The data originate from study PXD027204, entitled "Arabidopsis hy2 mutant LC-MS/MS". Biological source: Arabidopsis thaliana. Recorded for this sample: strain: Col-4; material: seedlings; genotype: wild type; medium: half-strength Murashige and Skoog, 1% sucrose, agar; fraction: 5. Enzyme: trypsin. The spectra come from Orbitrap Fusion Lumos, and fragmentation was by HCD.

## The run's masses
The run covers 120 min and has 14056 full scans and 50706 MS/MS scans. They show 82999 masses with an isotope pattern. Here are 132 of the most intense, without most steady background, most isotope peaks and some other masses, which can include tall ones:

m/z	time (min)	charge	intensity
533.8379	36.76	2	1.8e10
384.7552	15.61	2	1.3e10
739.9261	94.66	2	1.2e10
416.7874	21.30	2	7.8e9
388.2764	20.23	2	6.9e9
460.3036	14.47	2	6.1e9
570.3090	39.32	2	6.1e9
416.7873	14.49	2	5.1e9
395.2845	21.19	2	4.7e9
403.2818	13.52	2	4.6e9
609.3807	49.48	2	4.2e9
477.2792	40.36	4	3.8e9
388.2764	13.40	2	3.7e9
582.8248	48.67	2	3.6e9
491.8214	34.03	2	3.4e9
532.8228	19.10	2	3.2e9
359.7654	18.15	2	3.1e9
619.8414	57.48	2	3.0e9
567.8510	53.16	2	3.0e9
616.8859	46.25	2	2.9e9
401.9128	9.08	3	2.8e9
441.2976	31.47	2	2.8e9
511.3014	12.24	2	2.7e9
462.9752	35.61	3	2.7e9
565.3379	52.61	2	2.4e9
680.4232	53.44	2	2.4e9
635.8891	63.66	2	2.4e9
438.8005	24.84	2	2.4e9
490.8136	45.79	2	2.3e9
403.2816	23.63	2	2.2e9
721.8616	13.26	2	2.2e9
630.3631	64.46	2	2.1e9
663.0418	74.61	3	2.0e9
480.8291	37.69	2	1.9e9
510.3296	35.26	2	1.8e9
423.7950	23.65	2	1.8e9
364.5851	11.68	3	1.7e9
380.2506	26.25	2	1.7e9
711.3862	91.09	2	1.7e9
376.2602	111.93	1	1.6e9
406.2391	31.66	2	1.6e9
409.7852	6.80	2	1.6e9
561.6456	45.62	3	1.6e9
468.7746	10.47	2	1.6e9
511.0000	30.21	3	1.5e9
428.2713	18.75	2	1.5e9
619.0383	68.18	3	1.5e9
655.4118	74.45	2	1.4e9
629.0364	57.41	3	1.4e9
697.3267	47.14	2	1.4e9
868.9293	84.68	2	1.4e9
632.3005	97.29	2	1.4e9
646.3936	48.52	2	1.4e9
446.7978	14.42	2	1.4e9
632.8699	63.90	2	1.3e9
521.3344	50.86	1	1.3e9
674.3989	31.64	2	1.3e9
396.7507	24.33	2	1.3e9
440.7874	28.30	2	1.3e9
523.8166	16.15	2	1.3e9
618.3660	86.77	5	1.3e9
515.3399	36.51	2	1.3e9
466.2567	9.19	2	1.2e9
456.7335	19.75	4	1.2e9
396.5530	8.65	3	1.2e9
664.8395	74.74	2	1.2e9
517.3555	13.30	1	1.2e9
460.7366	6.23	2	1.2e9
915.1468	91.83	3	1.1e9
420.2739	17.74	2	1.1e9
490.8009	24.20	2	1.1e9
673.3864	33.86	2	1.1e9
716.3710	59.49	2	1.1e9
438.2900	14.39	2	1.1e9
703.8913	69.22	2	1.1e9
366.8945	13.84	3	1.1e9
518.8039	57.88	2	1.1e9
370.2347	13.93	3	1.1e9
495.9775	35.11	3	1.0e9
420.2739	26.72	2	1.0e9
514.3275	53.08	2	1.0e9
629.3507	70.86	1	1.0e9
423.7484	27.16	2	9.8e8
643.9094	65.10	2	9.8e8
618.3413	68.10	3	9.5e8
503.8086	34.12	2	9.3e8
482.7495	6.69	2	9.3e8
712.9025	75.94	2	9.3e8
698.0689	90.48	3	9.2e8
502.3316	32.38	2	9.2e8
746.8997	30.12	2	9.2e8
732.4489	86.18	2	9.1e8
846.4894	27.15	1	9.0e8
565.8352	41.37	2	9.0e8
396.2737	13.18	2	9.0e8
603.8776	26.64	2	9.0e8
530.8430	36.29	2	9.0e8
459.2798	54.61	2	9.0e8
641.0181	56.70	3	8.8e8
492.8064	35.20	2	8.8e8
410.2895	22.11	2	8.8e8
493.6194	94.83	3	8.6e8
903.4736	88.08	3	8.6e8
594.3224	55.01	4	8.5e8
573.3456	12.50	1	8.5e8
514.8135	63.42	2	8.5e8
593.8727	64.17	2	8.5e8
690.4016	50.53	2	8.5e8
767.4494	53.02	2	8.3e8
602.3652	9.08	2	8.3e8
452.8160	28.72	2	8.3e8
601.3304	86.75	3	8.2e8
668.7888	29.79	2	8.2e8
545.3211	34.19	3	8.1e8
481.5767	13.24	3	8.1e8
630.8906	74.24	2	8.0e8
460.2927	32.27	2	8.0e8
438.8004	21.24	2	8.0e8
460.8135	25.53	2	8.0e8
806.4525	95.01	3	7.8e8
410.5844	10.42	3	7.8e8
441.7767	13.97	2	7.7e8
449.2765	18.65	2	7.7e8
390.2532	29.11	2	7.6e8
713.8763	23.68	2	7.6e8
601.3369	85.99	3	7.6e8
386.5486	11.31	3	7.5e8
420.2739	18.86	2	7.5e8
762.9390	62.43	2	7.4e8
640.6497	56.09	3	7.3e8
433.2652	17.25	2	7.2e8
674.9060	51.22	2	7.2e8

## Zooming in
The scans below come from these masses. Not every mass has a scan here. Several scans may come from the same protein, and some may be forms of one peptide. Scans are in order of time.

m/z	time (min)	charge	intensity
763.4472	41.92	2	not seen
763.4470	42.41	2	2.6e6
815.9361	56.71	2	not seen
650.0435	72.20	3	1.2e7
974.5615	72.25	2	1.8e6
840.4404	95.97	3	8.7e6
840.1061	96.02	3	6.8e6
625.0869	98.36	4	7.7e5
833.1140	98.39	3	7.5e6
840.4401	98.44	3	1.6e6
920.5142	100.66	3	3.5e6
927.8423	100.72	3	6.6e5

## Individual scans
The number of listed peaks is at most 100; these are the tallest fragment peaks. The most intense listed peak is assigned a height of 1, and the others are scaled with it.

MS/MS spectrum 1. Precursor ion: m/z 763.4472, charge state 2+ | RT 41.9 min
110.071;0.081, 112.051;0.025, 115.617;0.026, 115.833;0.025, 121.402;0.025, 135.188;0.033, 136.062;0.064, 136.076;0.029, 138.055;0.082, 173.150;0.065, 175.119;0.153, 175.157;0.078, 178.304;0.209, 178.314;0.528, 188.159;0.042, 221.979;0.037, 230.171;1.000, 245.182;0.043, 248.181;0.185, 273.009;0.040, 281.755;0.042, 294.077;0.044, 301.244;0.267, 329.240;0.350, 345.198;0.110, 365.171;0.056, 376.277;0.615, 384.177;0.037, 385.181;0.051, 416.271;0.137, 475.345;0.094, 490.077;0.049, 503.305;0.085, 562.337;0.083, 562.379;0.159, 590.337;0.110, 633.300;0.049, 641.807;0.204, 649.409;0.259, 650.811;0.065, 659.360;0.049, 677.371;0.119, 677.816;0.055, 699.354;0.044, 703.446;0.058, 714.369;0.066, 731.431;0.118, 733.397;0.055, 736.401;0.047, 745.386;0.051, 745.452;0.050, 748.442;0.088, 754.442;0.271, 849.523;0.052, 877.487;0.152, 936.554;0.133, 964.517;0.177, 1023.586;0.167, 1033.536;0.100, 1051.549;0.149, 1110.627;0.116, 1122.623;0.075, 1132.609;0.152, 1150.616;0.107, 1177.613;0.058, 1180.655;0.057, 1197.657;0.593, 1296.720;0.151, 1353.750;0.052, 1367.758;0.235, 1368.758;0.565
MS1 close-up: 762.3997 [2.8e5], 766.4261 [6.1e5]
Best hit: [+229.1629]-VSSSSSLSSVK[+229.1629]
Estimated confidence: 0.99
Fragment annotation: {"376.277": "y1", "475.345": "y2", "562.379": "y3", "649.409": "y4", "849.523": "y6", "936.554": "y7", "1023.586": "y8", "1110.627": "y9", "1197.657": "y10", "329.240": "b1", "416.271": "b2", "503.305": "b3", "590.337": "b4", "677.371": "b5", "877.487": "b7", "964.517": "b8", "1051.549": "b9", "1150.616": "b10", "659.360": "b5-H2O", "1033.536": "b9-H2O", "1132.609": "b10-H2O", "301.244": "a1", "562.337": "a4", "1122.623": "a10", "754.442": "precursor-H2O(2+)", "230.171": "tag ion"}

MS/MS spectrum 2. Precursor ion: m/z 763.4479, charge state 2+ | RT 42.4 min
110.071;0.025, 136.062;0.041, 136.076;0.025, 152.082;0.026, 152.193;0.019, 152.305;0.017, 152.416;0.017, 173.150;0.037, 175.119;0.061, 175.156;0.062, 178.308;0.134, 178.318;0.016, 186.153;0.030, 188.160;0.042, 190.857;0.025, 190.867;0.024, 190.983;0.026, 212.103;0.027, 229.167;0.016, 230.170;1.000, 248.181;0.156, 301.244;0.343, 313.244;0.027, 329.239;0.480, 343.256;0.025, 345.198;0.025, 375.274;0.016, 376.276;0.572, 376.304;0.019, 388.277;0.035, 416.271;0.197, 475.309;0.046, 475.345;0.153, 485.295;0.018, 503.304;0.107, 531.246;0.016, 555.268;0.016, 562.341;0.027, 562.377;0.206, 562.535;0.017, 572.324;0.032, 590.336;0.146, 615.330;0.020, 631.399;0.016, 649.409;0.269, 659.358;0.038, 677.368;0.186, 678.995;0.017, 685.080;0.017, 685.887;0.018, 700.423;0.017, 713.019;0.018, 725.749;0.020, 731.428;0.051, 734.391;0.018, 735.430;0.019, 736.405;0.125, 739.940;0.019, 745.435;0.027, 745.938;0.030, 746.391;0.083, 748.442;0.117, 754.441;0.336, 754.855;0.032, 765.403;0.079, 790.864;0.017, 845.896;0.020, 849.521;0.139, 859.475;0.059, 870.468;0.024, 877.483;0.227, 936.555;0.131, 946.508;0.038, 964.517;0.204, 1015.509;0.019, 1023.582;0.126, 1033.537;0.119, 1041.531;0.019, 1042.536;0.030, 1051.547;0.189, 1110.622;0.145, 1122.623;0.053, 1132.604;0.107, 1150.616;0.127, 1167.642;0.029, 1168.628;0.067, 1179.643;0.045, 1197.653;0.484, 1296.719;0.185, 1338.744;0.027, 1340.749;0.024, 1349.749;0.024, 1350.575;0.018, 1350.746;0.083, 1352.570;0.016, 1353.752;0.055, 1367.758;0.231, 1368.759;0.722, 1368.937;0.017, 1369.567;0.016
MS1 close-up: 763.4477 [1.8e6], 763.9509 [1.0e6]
The same precursor as scan 1. Shared peaks include that scan's y2, y3, y4, y6, y7, y8, y9 and y10.
Best hit: [+229.1629]-VSSSSSLSSVK[+229.1629]
Estimated confidence: 0.99
Fragment annotation: {"376.276": "y1", "475.345": "y2", "562.377": "y3", "649.409": "y4", "849.521": "y6", "936.555": "y7", "1023.582": "y8", "1110.622": "y9", "1197.653": "y10", "329.239": "b1", "416.271": "b2", "503.304": "b3", "590.336": "b4", "677.368": "b5", "877.483": "b7", "964.517": "b8", "1051.547": "b9", "1150.616": "b10", "631.399": "y4-H2O", "1179.643": "y10-H2O", "485.295": "b3-H2O", "572.324": "b4-H2O", "659.358": "b5-H2O", "746.391": "b6-H2O", "859.475": "b7-H2O", "946.508": "b8-H2O", "1033.537": "b9-H2O", "1132.604": "b10-H2O", "301.244": "a1", "388.277": "a2", "475.309": "a3", "562.341": "a4", "1122.623": "a10", "754.441": "precursor-H2O(2+)", "230.170": "tag ion"}

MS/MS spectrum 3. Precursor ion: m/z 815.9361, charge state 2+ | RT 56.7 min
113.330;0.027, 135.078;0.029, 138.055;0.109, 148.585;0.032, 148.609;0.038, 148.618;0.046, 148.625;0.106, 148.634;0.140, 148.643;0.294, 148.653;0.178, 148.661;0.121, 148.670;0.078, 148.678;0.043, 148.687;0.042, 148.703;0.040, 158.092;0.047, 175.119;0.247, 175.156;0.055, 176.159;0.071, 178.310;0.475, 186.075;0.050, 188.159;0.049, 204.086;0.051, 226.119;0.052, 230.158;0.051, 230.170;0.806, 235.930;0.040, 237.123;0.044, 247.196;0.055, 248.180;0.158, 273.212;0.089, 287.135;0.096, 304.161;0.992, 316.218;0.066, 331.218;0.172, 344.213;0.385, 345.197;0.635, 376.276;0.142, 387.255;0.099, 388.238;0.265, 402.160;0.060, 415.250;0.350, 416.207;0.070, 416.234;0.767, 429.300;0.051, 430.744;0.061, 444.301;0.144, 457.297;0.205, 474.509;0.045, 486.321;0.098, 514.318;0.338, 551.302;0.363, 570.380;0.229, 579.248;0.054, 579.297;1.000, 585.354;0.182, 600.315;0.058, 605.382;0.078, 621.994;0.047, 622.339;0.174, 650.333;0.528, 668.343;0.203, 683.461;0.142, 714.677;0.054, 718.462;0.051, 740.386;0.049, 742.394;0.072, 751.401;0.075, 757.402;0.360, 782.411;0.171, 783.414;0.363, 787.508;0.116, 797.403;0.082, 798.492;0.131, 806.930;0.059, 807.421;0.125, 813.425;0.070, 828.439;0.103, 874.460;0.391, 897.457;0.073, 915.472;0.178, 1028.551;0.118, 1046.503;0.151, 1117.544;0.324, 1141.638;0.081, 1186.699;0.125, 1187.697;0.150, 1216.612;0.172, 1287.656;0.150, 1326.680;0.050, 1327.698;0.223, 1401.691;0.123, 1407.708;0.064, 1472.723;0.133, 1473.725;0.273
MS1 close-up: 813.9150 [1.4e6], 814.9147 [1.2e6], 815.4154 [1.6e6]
Best hit: [+229.1629]-NAVAGDASLLADER
Estimated confidence: 0.99
Fragment annotation: {"175.119": "y1", "304.161": "y2", "874.460": "y8", "1046.503": "y10", "1117.544": "y11", "1216.612": "y12", "1287.656": "y13", "344.213": "b1", "415.250": "b2", "514.318": "b3", "585.354": "b4", "757.402": "b6", "828.439": "b7", "915.472": "b8", "1028.551": "b9", "1141.638": "b10", "1327.698": "b12", "158.092": "y1-NH3", "287.135": "y2-NH3", "402.160": "y3-NH3", "897.457": "b8-H2O", "316.218": "a1", "387.255": "a2", "486.321": "a3", "806.930": "precursor-H2O(2+)", "807.421": "precursor-NH3(2+)", "230.170": "tag ion"}

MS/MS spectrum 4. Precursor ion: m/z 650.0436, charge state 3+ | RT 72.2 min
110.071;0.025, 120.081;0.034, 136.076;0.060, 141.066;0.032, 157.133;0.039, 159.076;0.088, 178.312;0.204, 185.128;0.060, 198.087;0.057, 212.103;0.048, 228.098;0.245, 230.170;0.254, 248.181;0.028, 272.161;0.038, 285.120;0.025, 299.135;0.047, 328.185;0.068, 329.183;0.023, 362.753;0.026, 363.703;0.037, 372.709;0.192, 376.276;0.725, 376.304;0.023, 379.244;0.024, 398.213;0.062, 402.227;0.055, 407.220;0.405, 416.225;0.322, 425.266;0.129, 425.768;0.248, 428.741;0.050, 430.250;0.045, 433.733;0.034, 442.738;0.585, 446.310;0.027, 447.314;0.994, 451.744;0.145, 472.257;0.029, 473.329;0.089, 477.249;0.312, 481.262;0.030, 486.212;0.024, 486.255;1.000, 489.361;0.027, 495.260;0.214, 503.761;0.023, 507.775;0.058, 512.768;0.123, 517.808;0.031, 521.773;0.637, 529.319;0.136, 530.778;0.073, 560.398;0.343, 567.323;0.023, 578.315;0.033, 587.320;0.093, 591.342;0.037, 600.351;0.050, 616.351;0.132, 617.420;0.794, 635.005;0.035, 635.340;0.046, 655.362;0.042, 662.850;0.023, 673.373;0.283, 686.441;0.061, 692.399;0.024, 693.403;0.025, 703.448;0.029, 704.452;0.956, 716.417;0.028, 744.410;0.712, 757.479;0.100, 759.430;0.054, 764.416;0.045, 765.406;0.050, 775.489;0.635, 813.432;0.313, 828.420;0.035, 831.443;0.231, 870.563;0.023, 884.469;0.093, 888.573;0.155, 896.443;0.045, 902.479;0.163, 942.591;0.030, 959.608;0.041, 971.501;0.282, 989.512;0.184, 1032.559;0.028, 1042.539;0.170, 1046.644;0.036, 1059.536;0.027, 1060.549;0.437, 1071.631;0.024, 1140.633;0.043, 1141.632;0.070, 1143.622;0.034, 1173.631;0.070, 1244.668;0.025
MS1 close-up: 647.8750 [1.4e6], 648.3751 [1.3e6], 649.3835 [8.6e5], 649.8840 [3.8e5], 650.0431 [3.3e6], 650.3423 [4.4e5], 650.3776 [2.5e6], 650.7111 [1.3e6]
Best hit: [+229.1629]-AEVSGASASALASGLAK[+229.1629]
Estimated confidence: 0.99
Fragment annotation: {"376.276": "y1", "447.314": "y2", "560.398": "y3", "617.420": "y4", "704.452": "y5", "775.489": "y6", "888.573": "y7", "959.608": "y8", "1046.644": "y9", "430.250": "b2", "529.319": "b3", "616.351": "b4", "673.373": "b5", "744.410": "b6", "831.443": "b7", "902.479": "b8", "989.512": "b9", "1060.549": "b10", "1173.631": "b11", "1244.668": "b12", "686.441": "y5-H2O", "757.479": "y6-H2O", "379.244": "y6-H2O(2+)", "870.563": "y7-H2O", "942.591": "y8-NH3", "655.362": "b5-H2O", "813.432": "b7-H2O", "884.469": "b8-H2O", "971.501": "b9-H2O", "1042.539": "b10-H2O", "716.417": "a6", "1032.559": "a10", "141.066": "internal AS-H2O", "157.133": "internal AL-CO", "159.076": "internal AS", "185.128": "internal AL", "272.161": "internal SAL", "329.183": "internal LASG", "230.170": "tag ion"}

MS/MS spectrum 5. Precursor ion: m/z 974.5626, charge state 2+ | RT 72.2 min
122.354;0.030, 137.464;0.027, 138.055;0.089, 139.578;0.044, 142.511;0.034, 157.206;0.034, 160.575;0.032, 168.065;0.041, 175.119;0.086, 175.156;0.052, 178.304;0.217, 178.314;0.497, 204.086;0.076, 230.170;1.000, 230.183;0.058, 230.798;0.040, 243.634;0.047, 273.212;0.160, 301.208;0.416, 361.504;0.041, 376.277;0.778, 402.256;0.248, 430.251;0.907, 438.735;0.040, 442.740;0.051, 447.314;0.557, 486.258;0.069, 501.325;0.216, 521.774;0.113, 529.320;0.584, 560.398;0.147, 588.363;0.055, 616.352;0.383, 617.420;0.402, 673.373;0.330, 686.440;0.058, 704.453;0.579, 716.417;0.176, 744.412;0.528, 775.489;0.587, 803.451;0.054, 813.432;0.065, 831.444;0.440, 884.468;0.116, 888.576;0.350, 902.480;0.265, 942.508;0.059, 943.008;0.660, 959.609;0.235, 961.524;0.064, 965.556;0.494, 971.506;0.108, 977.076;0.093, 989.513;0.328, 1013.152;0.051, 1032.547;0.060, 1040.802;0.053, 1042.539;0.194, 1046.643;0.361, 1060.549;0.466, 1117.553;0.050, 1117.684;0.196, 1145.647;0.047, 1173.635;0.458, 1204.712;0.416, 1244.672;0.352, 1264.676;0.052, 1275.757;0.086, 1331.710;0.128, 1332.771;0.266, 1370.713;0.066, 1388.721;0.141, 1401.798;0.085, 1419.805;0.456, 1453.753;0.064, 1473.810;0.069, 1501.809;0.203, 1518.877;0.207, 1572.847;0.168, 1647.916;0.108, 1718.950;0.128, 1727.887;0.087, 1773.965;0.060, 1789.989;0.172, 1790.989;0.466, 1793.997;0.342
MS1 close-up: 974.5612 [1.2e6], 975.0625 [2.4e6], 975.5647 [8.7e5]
Same neutral mass as scan 4, in a different charge state and at about the same time. The peaks in common include that scan's y2, y3, y4, y5, y6, y7, y8 and y9.
Best hit: [+229.1629]-AEVSGASASALASGLAK[+229.1629]
Estimated confidence: 0.99
Fragment annotation: {"376.277": "y1", "447.314": "y2", "560.398": "y3", "617.420": "y4", "704.453": "y5", "775.489": "y6", "888.576": "y7", "959.609": "y8", "1046.643": "y9", "1117.684": "y10", "1204.712": "y11", "1275.757": "y12", "1332.771": "y13", "1419.805": "y14", "1518.877": "y15", "1647.916": "y16", "301.208": "b1", "430.251": "b2", "529.320": "b3", "616.352": "b4", "673.373": "b5", "744.412": "b6", "831.444": "b7", "902.480": "b8", "989.513": "b9", "1060.549": "b10", "1173.635": "b11", "1244.672": "b12", "1331.710": "b13", "1388.721": "b14", "1501.809": "b15", "1572.847": "b16", "686.440": "y5-H2O", "1401.798": "y14-H2O", "813.432": "b7-H2O", "884.468": "b8-H2O", "971.506": "b9-H2O", "1042.539": "b10-H2O", "1370.713": "b14-H2O", "273.212": "a1", "402.256": "a2", "501.325": "a3", "716.417": "a6", "803.451": "a7", "961.524": "a9", "1145.647": "a11", "1473.810": "a15", "965.556": "precursor-H2O(2+)", "230.170": "tag ion"}

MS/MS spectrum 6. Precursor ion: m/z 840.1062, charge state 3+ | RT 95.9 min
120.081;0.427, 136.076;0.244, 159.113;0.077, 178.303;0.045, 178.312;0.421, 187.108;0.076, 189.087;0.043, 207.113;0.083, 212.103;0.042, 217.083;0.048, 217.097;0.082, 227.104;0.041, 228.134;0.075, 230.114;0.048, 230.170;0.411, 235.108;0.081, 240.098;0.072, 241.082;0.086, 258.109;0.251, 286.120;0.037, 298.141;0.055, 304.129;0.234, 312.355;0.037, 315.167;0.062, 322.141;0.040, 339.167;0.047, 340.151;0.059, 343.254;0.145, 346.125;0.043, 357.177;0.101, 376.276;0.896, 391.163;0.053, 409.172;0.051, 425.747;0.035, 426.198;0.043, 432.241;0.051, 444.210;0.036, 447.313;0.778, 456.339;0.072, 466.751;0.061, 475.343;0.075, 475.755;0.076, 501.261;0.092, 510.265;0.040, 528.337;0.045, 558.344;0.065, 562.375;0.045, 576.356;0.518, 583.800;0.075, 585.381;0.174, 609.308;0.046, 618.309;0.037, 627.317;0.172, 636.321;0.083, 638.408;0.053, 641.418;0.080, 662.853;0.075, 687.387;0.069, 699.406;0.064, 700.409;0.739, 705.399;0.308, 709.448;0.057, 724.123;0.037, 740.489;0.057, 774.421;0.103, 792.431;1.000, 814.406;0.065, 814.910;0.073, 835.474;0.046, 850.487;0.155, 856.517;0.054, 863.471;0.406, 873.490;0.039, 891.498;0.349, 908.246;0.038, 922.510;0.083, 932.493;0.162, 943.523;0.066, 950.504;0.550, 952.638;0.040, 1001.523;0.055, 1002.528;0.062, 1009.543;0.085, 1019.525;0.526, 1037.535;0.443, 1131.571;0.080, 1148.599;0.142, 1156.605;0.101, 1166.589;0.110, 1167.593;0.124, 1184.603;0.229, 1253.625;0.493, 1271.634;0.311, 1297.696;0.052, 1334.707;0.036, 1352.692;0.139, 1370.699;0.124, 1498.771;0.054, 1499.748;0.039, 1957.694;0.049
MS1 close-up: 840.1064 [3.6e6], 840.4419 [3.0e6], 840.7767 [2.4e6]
Best hit: [+229.1629]-ILEDYSSFSVQEVSEEAK[+229.1629]
Estimated confidence: 0.99
Fragment annotation: {"376.276": "y1", "447.313": "y2", "576.356": "y3", "705.399": "y4", "792.431": "y5", "891.498": "y6", "1148.599": "y8", "1334.707": "y10", "343.254": "b1", "456.339": "b2", "585.381": "b3", "700.409": "b4", "863.471": "b5", "950.504": "b6", "1037.535": "b7", "1184.603": "b8", "1271.634": "b9", "1370.699": "b10", "1498.771": "b11", "558.344": "y3-H2O", "687.387": "y4-H2O", "774.421": "y5-H2O", "873.490": "y6-H2O", "1002.528": "y7-H2O", "1131.571": "y8-NH3", "932.493": "b6-H2O", "1019.525": "b7-H2O", "1166.589": "b8-H2O", "1253.625": "b9-H2O", "1352.692": "b10-H2O", "835.474": "a5", "922.510": "a6", "1009.543": "a7", "1156.605": "a8", "159.113": "internal SV-CO", "187.108": "internal SV", "189.087": "internal SE-CO", "207.113": "internal SF-CO", "217.083": "internal SE", "217.097": "internal SF-H2O", "228.134": "internal VQ", "230.114": "internal QE-CO", "235.108": "internal SF", "240.098": "internal QE-H2O", "258.109": "internal QE", "304.129": "internal SSF-H2O", "315.167": "internal SVQ", "322.141": "internal SSF", "339.167": "internal VQE-H2O", "346.125": "internal SEE", "357.177": "internal VQE", "409.172": "internal SSFS", "444.210": "internal SVQE", "120.081": "Imm-F", "136.076": "Imm-Y", "230.170": "tag ion", "1167.593": "b8-H2O iso1"}
Likely also present: [+229.1629]-VAQLVVLAEDC[+57.0215]NQPDYVK[+229.1629] [z=3] - y2 475.343, b3 528.337, y3 638.408, b4 641.418, b5 740.489, y5 850.487, b7 952.638

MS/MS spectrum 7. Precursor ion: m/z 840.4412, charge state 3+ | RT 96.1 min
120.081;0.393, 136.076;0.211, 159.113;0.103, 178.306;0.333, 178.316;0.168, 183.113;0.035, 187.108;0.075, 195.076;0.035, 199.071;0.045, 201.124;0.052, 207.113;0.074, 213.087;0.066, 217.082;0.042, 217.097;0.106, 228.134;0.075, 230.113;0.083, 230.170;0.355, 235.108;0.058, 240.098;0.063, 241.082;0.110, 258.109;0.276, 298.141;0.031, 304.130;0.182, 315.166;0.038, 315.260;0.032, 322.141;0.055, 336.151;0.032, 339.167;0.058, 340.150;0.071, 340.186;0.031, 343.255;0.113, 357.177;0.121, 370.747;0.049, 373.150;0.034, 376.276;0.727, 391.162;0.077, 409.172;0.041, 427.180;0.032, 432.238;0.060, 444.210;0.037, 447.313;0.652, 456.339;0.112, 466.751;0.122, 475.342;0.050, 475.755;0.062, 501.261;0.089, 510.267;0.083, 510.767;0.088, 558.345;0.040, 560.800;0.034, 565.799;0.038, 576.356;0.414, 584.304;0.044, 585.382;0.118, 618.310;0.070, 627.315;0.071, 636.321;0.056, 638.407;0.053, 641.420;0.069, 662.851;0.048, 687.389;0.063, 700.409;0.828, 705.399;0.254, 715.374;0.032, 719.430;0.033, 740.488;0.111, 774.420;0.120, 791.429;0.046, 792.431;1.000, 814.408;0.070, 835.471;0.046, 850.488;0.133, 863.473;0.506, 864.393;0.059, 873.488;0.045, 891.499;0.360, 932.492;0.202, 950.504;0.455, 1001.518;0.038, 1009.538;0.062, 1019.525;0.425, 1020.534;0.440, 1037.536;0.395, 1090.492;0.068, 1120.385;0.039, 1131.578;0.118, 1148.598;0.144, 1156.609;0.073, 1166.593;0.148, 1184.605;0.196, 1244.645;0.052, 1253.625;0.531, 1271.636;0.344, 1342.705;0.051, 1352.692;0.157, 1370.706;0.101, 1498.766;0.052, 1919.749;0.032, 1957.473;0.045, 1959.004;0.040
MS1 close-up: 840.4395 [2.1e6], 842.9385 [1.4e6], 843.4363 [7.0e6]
Best hit: [+229.1629]-ILEDYSSFSVQEVSEEAK[+229.1629] picked at isotope +1
Estimated confidence: 0.99
Fragment annotation: {"376.276": "y1", "447.313": "y2", "576.356": "y3", "705.399": "y4", "792.431": "y5", "891.499": "y6", "1020.534": "y7", "1148.598": "y8", "343.255": "b1", "456.339": "b2", "585.382": "b3", "700.409": "b4", "863.473": "b5", "950.504": "b6", "1037.536": "b7", "1184.605": "b8", "1271.636": "b9", "1370.706": "b10", "1498.766": "b11", "558.345": "y3-H2O", "687.389": "y4-H2O", "774.420": "y5-H2O", "873.488": "y6-H2O", "1131.578": "y8-NH3", "565.799": "y8-H2O(2+)", "932.492": "b6-H2O", "1019.525": "b7-H2O", "1166.593": "b8-H2O", "1253.625": "b9-H2O", "1352.692": "b10-H2O", "315.260": "a1", "1009.538": "a7", "1156.609": "a8", "1342.705": "a10", "159.113": "internal SV-CO", "187.108": "internal SV", "199.071": "internal SE-H2O", "207.113": "internal SF-CO", "217.082": "internal SE", "217.097": "internal SF-H2O", "228.134": "internal VQ", "230.113": "internal QE-CO", "235.108": "internal SF", "240.098": "internal QE-H2O", "258.109": "internal QE", "304.130": "internal SSF-H2O", "315.166": "internal SVQ", "322.141": "internal SSF", "339.167": "internal VQE-H2O", "357.177": "internal VQE", "409.172": "internal SSFS", "444.210": "internal SVQE", "120.081": "Imm-F", "136.076": "Imm-Y", "230.170": "tag ion"}

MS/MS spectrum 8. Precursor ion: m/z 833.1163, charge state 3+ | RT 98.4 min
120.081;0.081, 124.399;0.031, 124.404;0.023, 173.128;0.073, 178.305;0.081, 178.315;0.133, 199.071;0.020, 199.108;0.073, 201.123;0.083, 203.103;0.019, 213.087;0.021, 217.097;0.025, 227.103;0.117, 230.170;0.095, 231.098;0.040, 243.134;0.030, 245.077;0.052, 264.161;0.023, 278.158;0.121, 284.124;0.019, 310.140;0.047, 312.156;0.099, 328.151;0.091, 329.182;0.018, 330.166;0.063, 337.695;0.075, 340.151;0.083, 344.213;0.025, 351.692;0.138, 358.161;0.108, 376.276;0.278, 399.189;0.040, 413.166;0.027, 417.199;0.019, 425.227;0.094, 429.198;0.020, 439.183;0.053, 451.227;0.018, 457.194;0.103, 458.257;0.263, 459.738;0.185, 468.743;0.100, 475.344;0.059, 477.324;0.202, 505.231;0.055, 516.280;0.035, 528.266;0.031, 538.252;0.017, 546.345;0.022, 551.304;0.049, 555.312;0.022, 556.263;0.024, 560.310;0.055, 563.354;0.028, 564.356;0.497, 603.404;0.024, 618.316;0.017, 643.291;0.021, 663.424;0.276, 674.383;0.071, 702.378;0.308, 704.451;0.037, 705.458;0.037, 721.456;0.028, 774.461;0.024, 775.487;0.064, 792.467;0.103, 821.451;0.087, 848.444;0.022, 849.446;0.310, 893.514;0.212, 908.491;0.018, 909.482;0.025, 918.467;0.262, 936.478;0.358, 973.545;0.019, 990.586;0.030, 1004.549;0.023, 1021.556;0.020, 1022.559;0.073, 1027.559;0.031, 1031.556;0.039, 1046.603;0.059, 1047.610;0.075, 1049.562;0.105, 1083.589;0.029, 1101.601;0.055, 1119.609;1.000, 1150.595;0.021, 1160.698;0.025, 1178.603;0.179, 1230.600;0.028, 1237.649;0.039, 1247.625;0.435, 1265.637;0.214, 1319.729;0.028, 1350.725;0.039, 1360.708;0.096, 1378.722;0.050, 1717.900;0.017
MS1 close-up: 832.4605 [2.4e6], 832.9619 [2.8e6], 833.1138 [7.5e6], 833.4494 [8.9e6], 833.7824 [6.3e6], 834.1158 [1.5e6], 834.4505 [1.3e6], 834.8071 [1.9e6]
Best hit: [+229.1629]-NNPFFSLESIPETEVSTK[+229.1629]
Estimated confidence: 0.99
Fragment annotation: {"376.276": "y1", "477.324": "y2", "564.356": "y3", "663.424": "y4", "792.467": "y5", "893.514": "y6", "1022.559": "y7", "1119.609": "y8", "560.310": "y8(2+)", "1319.729": "y10", "344.213": "b1", "458.257": "b2", "555.312": "b3", "702.378": "b4", "849.446": "b5", "936.478": "b6", "1049.562": "b7", "1178.603": "b8", "1265.637": "b9", "1378.722": "b10", "546.345": "y3-H2O", "774.461": "y5-H2O", "1004.549": "y7-H2O", "1101.601": "y8-H2O", "551.304": "y8-H2O(2+)", "918.467": "b6-H2O", "1031.556": "b7-H2O", "1247.625": "b9-H2O", "1360.708": "b10-H2O", "674.383": "a4", "821.451": "a5", "1237.649": "a9", "1350.725": "a10", "173.128": "internal SL-CO", "199.108": "internal PE-CO", "201.123": "internal SL", "203.103": "internal ET-CO", "213.087": "internal ET-H2O", "227.103": "internal PE", "231.098": "internal ET", "243.134": "internal LE", "310.140": "internal PET-H2O", "312.156": "internal SLE-H2O", "328.151": "internal PET", "330.166": "internal SLE", "417.199": "internal SLES", "457.194": "internal PETE", "556.263": "internal PETEV", "643.291": "internal PETEVS", "120.081": "Imm-F", "230.170": "tag ion"}

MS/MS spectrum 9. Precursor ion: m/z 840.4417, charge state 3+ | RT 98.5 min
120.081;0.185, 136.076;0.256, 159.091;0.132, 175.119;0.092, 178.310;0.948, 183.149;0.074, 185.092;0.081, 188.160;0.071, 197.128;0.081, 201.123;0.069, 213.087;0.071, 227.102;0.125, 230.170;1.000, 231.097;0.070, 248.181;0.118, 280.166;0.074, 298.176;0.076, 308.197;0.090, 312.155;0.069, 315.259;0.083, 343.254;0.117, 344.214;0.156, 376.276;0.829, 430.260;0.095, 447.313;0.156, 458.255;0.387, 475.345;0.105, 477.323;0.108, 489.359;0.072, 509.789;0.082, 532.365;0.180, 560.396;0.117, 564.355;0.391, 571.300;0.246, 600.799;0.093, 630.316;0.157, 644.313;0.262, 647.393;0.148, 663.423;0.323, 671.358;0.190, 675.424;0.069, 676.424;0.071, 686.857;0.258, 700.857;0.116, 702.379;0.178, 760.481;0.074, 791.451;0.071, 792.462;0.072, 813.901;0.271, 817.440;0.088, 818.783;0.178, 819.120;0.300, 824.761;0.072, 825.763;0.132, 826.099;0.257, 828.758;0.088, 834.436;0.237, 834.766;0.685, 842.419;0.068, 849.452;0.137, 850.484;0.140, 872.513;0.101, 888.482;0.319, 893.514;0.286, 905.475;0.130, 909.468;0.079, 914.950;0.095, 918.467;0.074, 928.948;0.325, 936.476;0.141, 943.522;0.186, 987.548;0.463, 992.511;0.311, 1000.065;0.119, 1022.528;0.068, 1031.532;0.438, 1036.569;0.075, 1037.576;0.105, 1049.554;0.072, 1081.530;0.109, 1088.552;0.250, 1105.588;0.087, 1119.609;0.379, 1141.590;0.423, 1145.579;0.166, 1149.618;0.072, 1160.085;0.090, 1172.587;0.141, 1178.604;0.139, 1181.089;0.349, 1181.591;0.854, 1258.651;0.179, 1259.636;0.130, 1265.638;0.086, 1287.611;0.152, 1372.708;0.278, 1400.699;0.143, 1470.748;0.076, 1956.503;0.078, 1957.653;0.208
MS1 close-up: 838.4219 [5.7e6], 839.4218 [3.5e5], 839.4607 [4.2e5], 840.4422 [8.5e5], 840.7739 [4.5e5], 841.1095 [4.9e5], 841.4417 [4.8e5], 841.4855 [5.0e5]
Best hit: not identified

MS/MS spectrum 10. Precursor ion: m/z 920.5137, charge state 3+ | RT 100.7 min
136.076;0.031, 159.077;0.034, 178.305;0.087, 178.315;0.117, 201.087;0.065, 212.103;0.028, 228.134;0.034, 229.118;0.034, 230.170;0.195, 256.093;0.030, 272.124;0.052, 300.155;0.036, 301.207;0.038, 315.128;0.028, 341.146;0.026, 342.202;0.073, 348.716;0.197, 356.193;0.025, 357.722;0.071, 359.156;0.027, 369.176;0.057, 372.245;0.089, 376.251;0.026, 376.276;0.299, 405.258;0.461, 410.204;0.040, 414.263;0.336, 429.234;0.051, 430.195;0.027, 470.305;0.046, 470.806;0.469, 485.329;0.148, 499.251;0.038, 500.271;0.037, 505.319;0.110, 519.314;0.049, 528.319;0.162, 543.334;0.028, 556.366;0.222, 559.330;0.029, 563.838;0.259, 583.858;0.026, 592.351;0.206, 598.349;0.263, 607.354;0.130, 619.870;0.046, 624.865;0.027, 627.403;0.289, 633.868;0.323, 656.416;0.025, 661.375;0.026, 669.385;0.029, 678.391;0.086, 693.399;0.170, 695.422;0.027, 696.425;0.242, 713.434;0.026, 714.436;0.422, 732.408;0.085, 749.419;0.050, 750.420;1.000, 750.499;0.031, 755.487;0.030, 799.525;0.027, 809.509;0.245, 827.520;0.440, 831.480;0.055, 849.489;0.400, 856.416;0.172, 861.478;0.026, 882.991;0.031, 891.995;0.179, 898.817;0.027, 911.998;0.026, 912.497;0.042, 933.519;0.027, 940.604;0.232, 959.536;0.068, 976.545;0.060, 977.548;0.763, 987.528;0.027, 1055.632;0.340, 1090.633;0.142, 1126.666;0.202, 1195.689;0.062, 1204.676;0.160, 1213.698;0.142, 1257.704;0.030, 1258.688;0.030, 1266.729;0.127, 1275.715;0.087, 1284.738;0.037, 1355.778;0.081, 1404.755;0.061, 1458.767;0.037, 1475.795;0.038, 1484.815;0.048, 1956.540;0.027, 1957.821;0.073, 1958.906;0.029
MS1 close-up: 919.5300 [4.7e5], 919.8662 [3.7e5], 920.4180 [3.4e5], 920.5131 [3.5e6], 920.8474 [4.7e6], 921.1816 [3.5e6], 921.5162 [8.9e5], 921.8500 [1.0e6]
Best hit: [+229.1629]-AAIAASLLDASAAEANLGAVGTSEK[+229.1629]
Estimated confidence: 0.99
Fragment annotation: {"376.276": "y1", "505.319": "y2", "592.351": "y3", "693.399": "y4", "750.420": "y5", "849.489": "y6", "977.548": "y8", "1090.633": "y9", "1204.676": "y10", "1275.715": "y11", "1404.755": "y12", "1475.795": "y13", "301.207": "b1", "372.245": "b2", "485.329": "b3", "556.366": "b4", "627.403": "b5", "714.436": "b6", "827.520": "b7", "940.604": "b8", "1055.632": "b9", "1126.666": "b10", "1213.698": "b11", "1284.738": "b12", "1355.778": "b13", "1484.815": "b14", "732.408": "y5-H2O", "831.480": "y6-H2O", "959.536": "y8-H2O", "1257.704": "y11-H2O", "1258.688": "y11-NH3", "1458.767": "y13-NH3", "696.425": "b6-H2O", "809.509": "b7-H2O", "1195.689": "b11-H2O", "1266.729": "b12-H2O", "799.525": "a7", "159.077": "internal AS", "201.087": "internal AE", "228.134": "internal NL", "229.118": "internal LD", "272.124": "internal AAE", "300.155": "internal LDA", "315.128": "internal EAN", "342.202": "internal LLD", "356.193": "internal ANLG", "359.156": "internal SAAE", "429.234": "internal SLLD", "230.170": "tag ion"}

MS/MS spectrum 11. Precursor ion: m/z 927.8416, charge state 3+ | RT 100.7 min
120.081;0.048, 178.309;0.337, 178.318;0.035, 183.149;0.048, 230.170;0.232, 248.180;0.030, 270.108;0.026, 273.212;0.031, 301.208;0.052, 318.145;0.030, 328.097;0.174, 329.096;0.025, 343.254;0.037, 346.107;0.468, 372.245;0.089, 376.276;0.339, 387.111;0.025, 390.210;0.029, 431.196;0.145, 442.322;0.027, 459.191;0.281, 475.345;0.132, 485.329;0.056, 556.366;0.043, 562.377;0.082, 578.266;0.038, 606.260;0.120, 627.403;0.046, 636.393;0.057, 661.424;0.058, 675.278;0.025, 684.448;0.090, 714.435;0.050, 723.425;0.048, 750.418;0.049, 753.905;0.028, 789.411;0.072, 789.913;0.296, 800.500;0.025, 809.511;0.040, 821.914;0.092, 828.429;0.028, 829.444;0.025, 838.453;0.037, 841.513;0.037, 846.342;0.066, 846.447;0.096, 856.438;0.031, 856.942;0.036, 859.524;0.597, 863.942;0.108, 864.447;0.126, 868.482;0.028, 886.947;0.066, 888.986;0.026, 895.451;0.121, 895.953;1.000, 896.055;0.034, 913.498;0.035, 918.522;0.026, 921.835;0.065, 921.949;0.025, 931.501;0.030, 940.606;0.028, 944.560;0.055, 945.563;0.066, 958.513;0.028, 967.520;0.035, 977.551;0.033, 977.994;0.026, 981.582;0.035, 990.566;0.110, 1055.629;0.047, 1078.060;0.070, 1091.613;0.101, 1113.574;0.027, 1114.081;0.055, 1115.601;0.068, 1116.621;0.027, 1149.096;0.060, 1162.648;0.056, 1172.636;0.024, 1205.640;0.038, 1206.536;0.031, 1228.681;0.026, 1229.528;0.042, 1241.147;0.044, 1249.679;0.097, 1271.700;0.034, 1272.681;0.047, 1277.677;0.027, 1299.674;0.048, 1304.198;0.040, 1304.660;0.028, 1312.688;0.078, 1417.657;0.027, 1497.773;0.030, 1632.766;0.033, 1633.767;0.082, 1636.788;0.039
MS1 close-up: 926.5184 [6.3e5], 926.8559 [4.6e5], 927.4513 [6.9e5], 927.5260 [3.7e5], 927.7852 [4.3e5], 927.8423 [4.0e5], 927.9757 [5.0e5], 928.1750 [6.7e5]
Relative to scan 10, this peptide measures about 21.98 Da heavier. Recurring here: that scan's b4, b5, b6, b8, b9, y1, y5 and y8. Moved by the same mass: scan 10's y13 to 1497.773.
Best hit: [+229.1629]-AAIAASLLDASAAEANLGAVGTSEK[+229.1629] and a sodium ion in place of a proton (+21.982 Da), position not fixed by the fragments
Estimated confidence: 0.90
Fragment annotation: {"376.276": "y1", "750.418": "y5", "977.551": "y8", "1497.773": "y13", "828.429": "y15(2+)", "863.942": "y16(2+)", "977.994": "y18(2+)", "1078.060": "y20(2+)", "1113.574": "y21(2+)", "1149.096": "y22(2+)", "1205.640": "y23(2+)", "1241.147": "y24(2+)", "301.208": "b1", "372.245": "b2", "485.329": "b3", "556.366": "b4", "627.403": "b5", "714.435": "b6", "940.606": "b8", "1055.629": "b9", "809.511": "b7-H2O", "273.212": "a1", "921.835": "precursor-H2O(3+)", "230.170": "tag ion", "864.447": "y16(2+) iso1", "1114.081": "y21(2+) iso1"}

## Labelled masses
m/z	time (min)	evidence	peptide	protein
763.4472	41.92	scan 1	[+229.1629]-VSSSSSLSSVK[+229.1629]	TRM9
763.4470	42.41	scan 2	[+229.1629]-VSSSSSLSSVK[+229.1629]	TRM9
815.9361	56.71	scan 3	[+229.1629]-NAVAGDASLLADER	ABI1
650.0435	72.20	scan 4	[+229.1629]-AEVSGASASALASGLAK[+229.1629]	TRM9
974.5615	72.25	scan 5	[+229.1629]-AEVSGASASALASGLAK[+229.1629]	TRM9
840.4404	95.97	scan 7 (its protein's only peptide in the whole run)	[+229.1629]-ILEDYSSFSVQEVSEEAK[+229.1629] picked at isotope +1	ERD7 (rests on one peptide)
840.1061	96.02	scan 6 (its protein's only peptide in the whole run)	[+229.1629]-ILEDYSSFSVQEVSEEAK[+229.1629]	ERD7 (rests on one peptide)
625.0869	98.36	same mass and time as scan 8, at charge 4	[+229.1629]-NNPFFSLESIPETEVSTK[+229.1629]	TRM9
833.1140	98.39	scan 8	[+229.1629]-NNPFFSLESIPETEVSTK[+229.1629]	TRM9
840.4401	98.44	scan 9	unknown	-
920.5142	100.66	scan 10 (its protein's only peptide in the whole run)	[+229.1629]-AAIAASLLDASAAEANLGAVGTSEK[+229.1629]	At3g54130 (rests on one peptide)
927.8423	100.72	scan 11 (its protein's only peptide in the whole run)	[+229.1629]-AAIAASLLDASAAEANLGAVGTSEK[+229.1629] plus a sodium ion in place of a proton (+21.982 Da), site not determined	At3g54130 (rests on one peptide)

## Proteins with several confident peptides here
- Scans 1, 2, 4, 5 and 8: 3 peptides of tRNA (carboxymethyluridine(34)-5-O)-methyltransferase (TRM9, Q94A09). These scans cover residues 56-66, 243-260 and 332-348 of its 404 residues.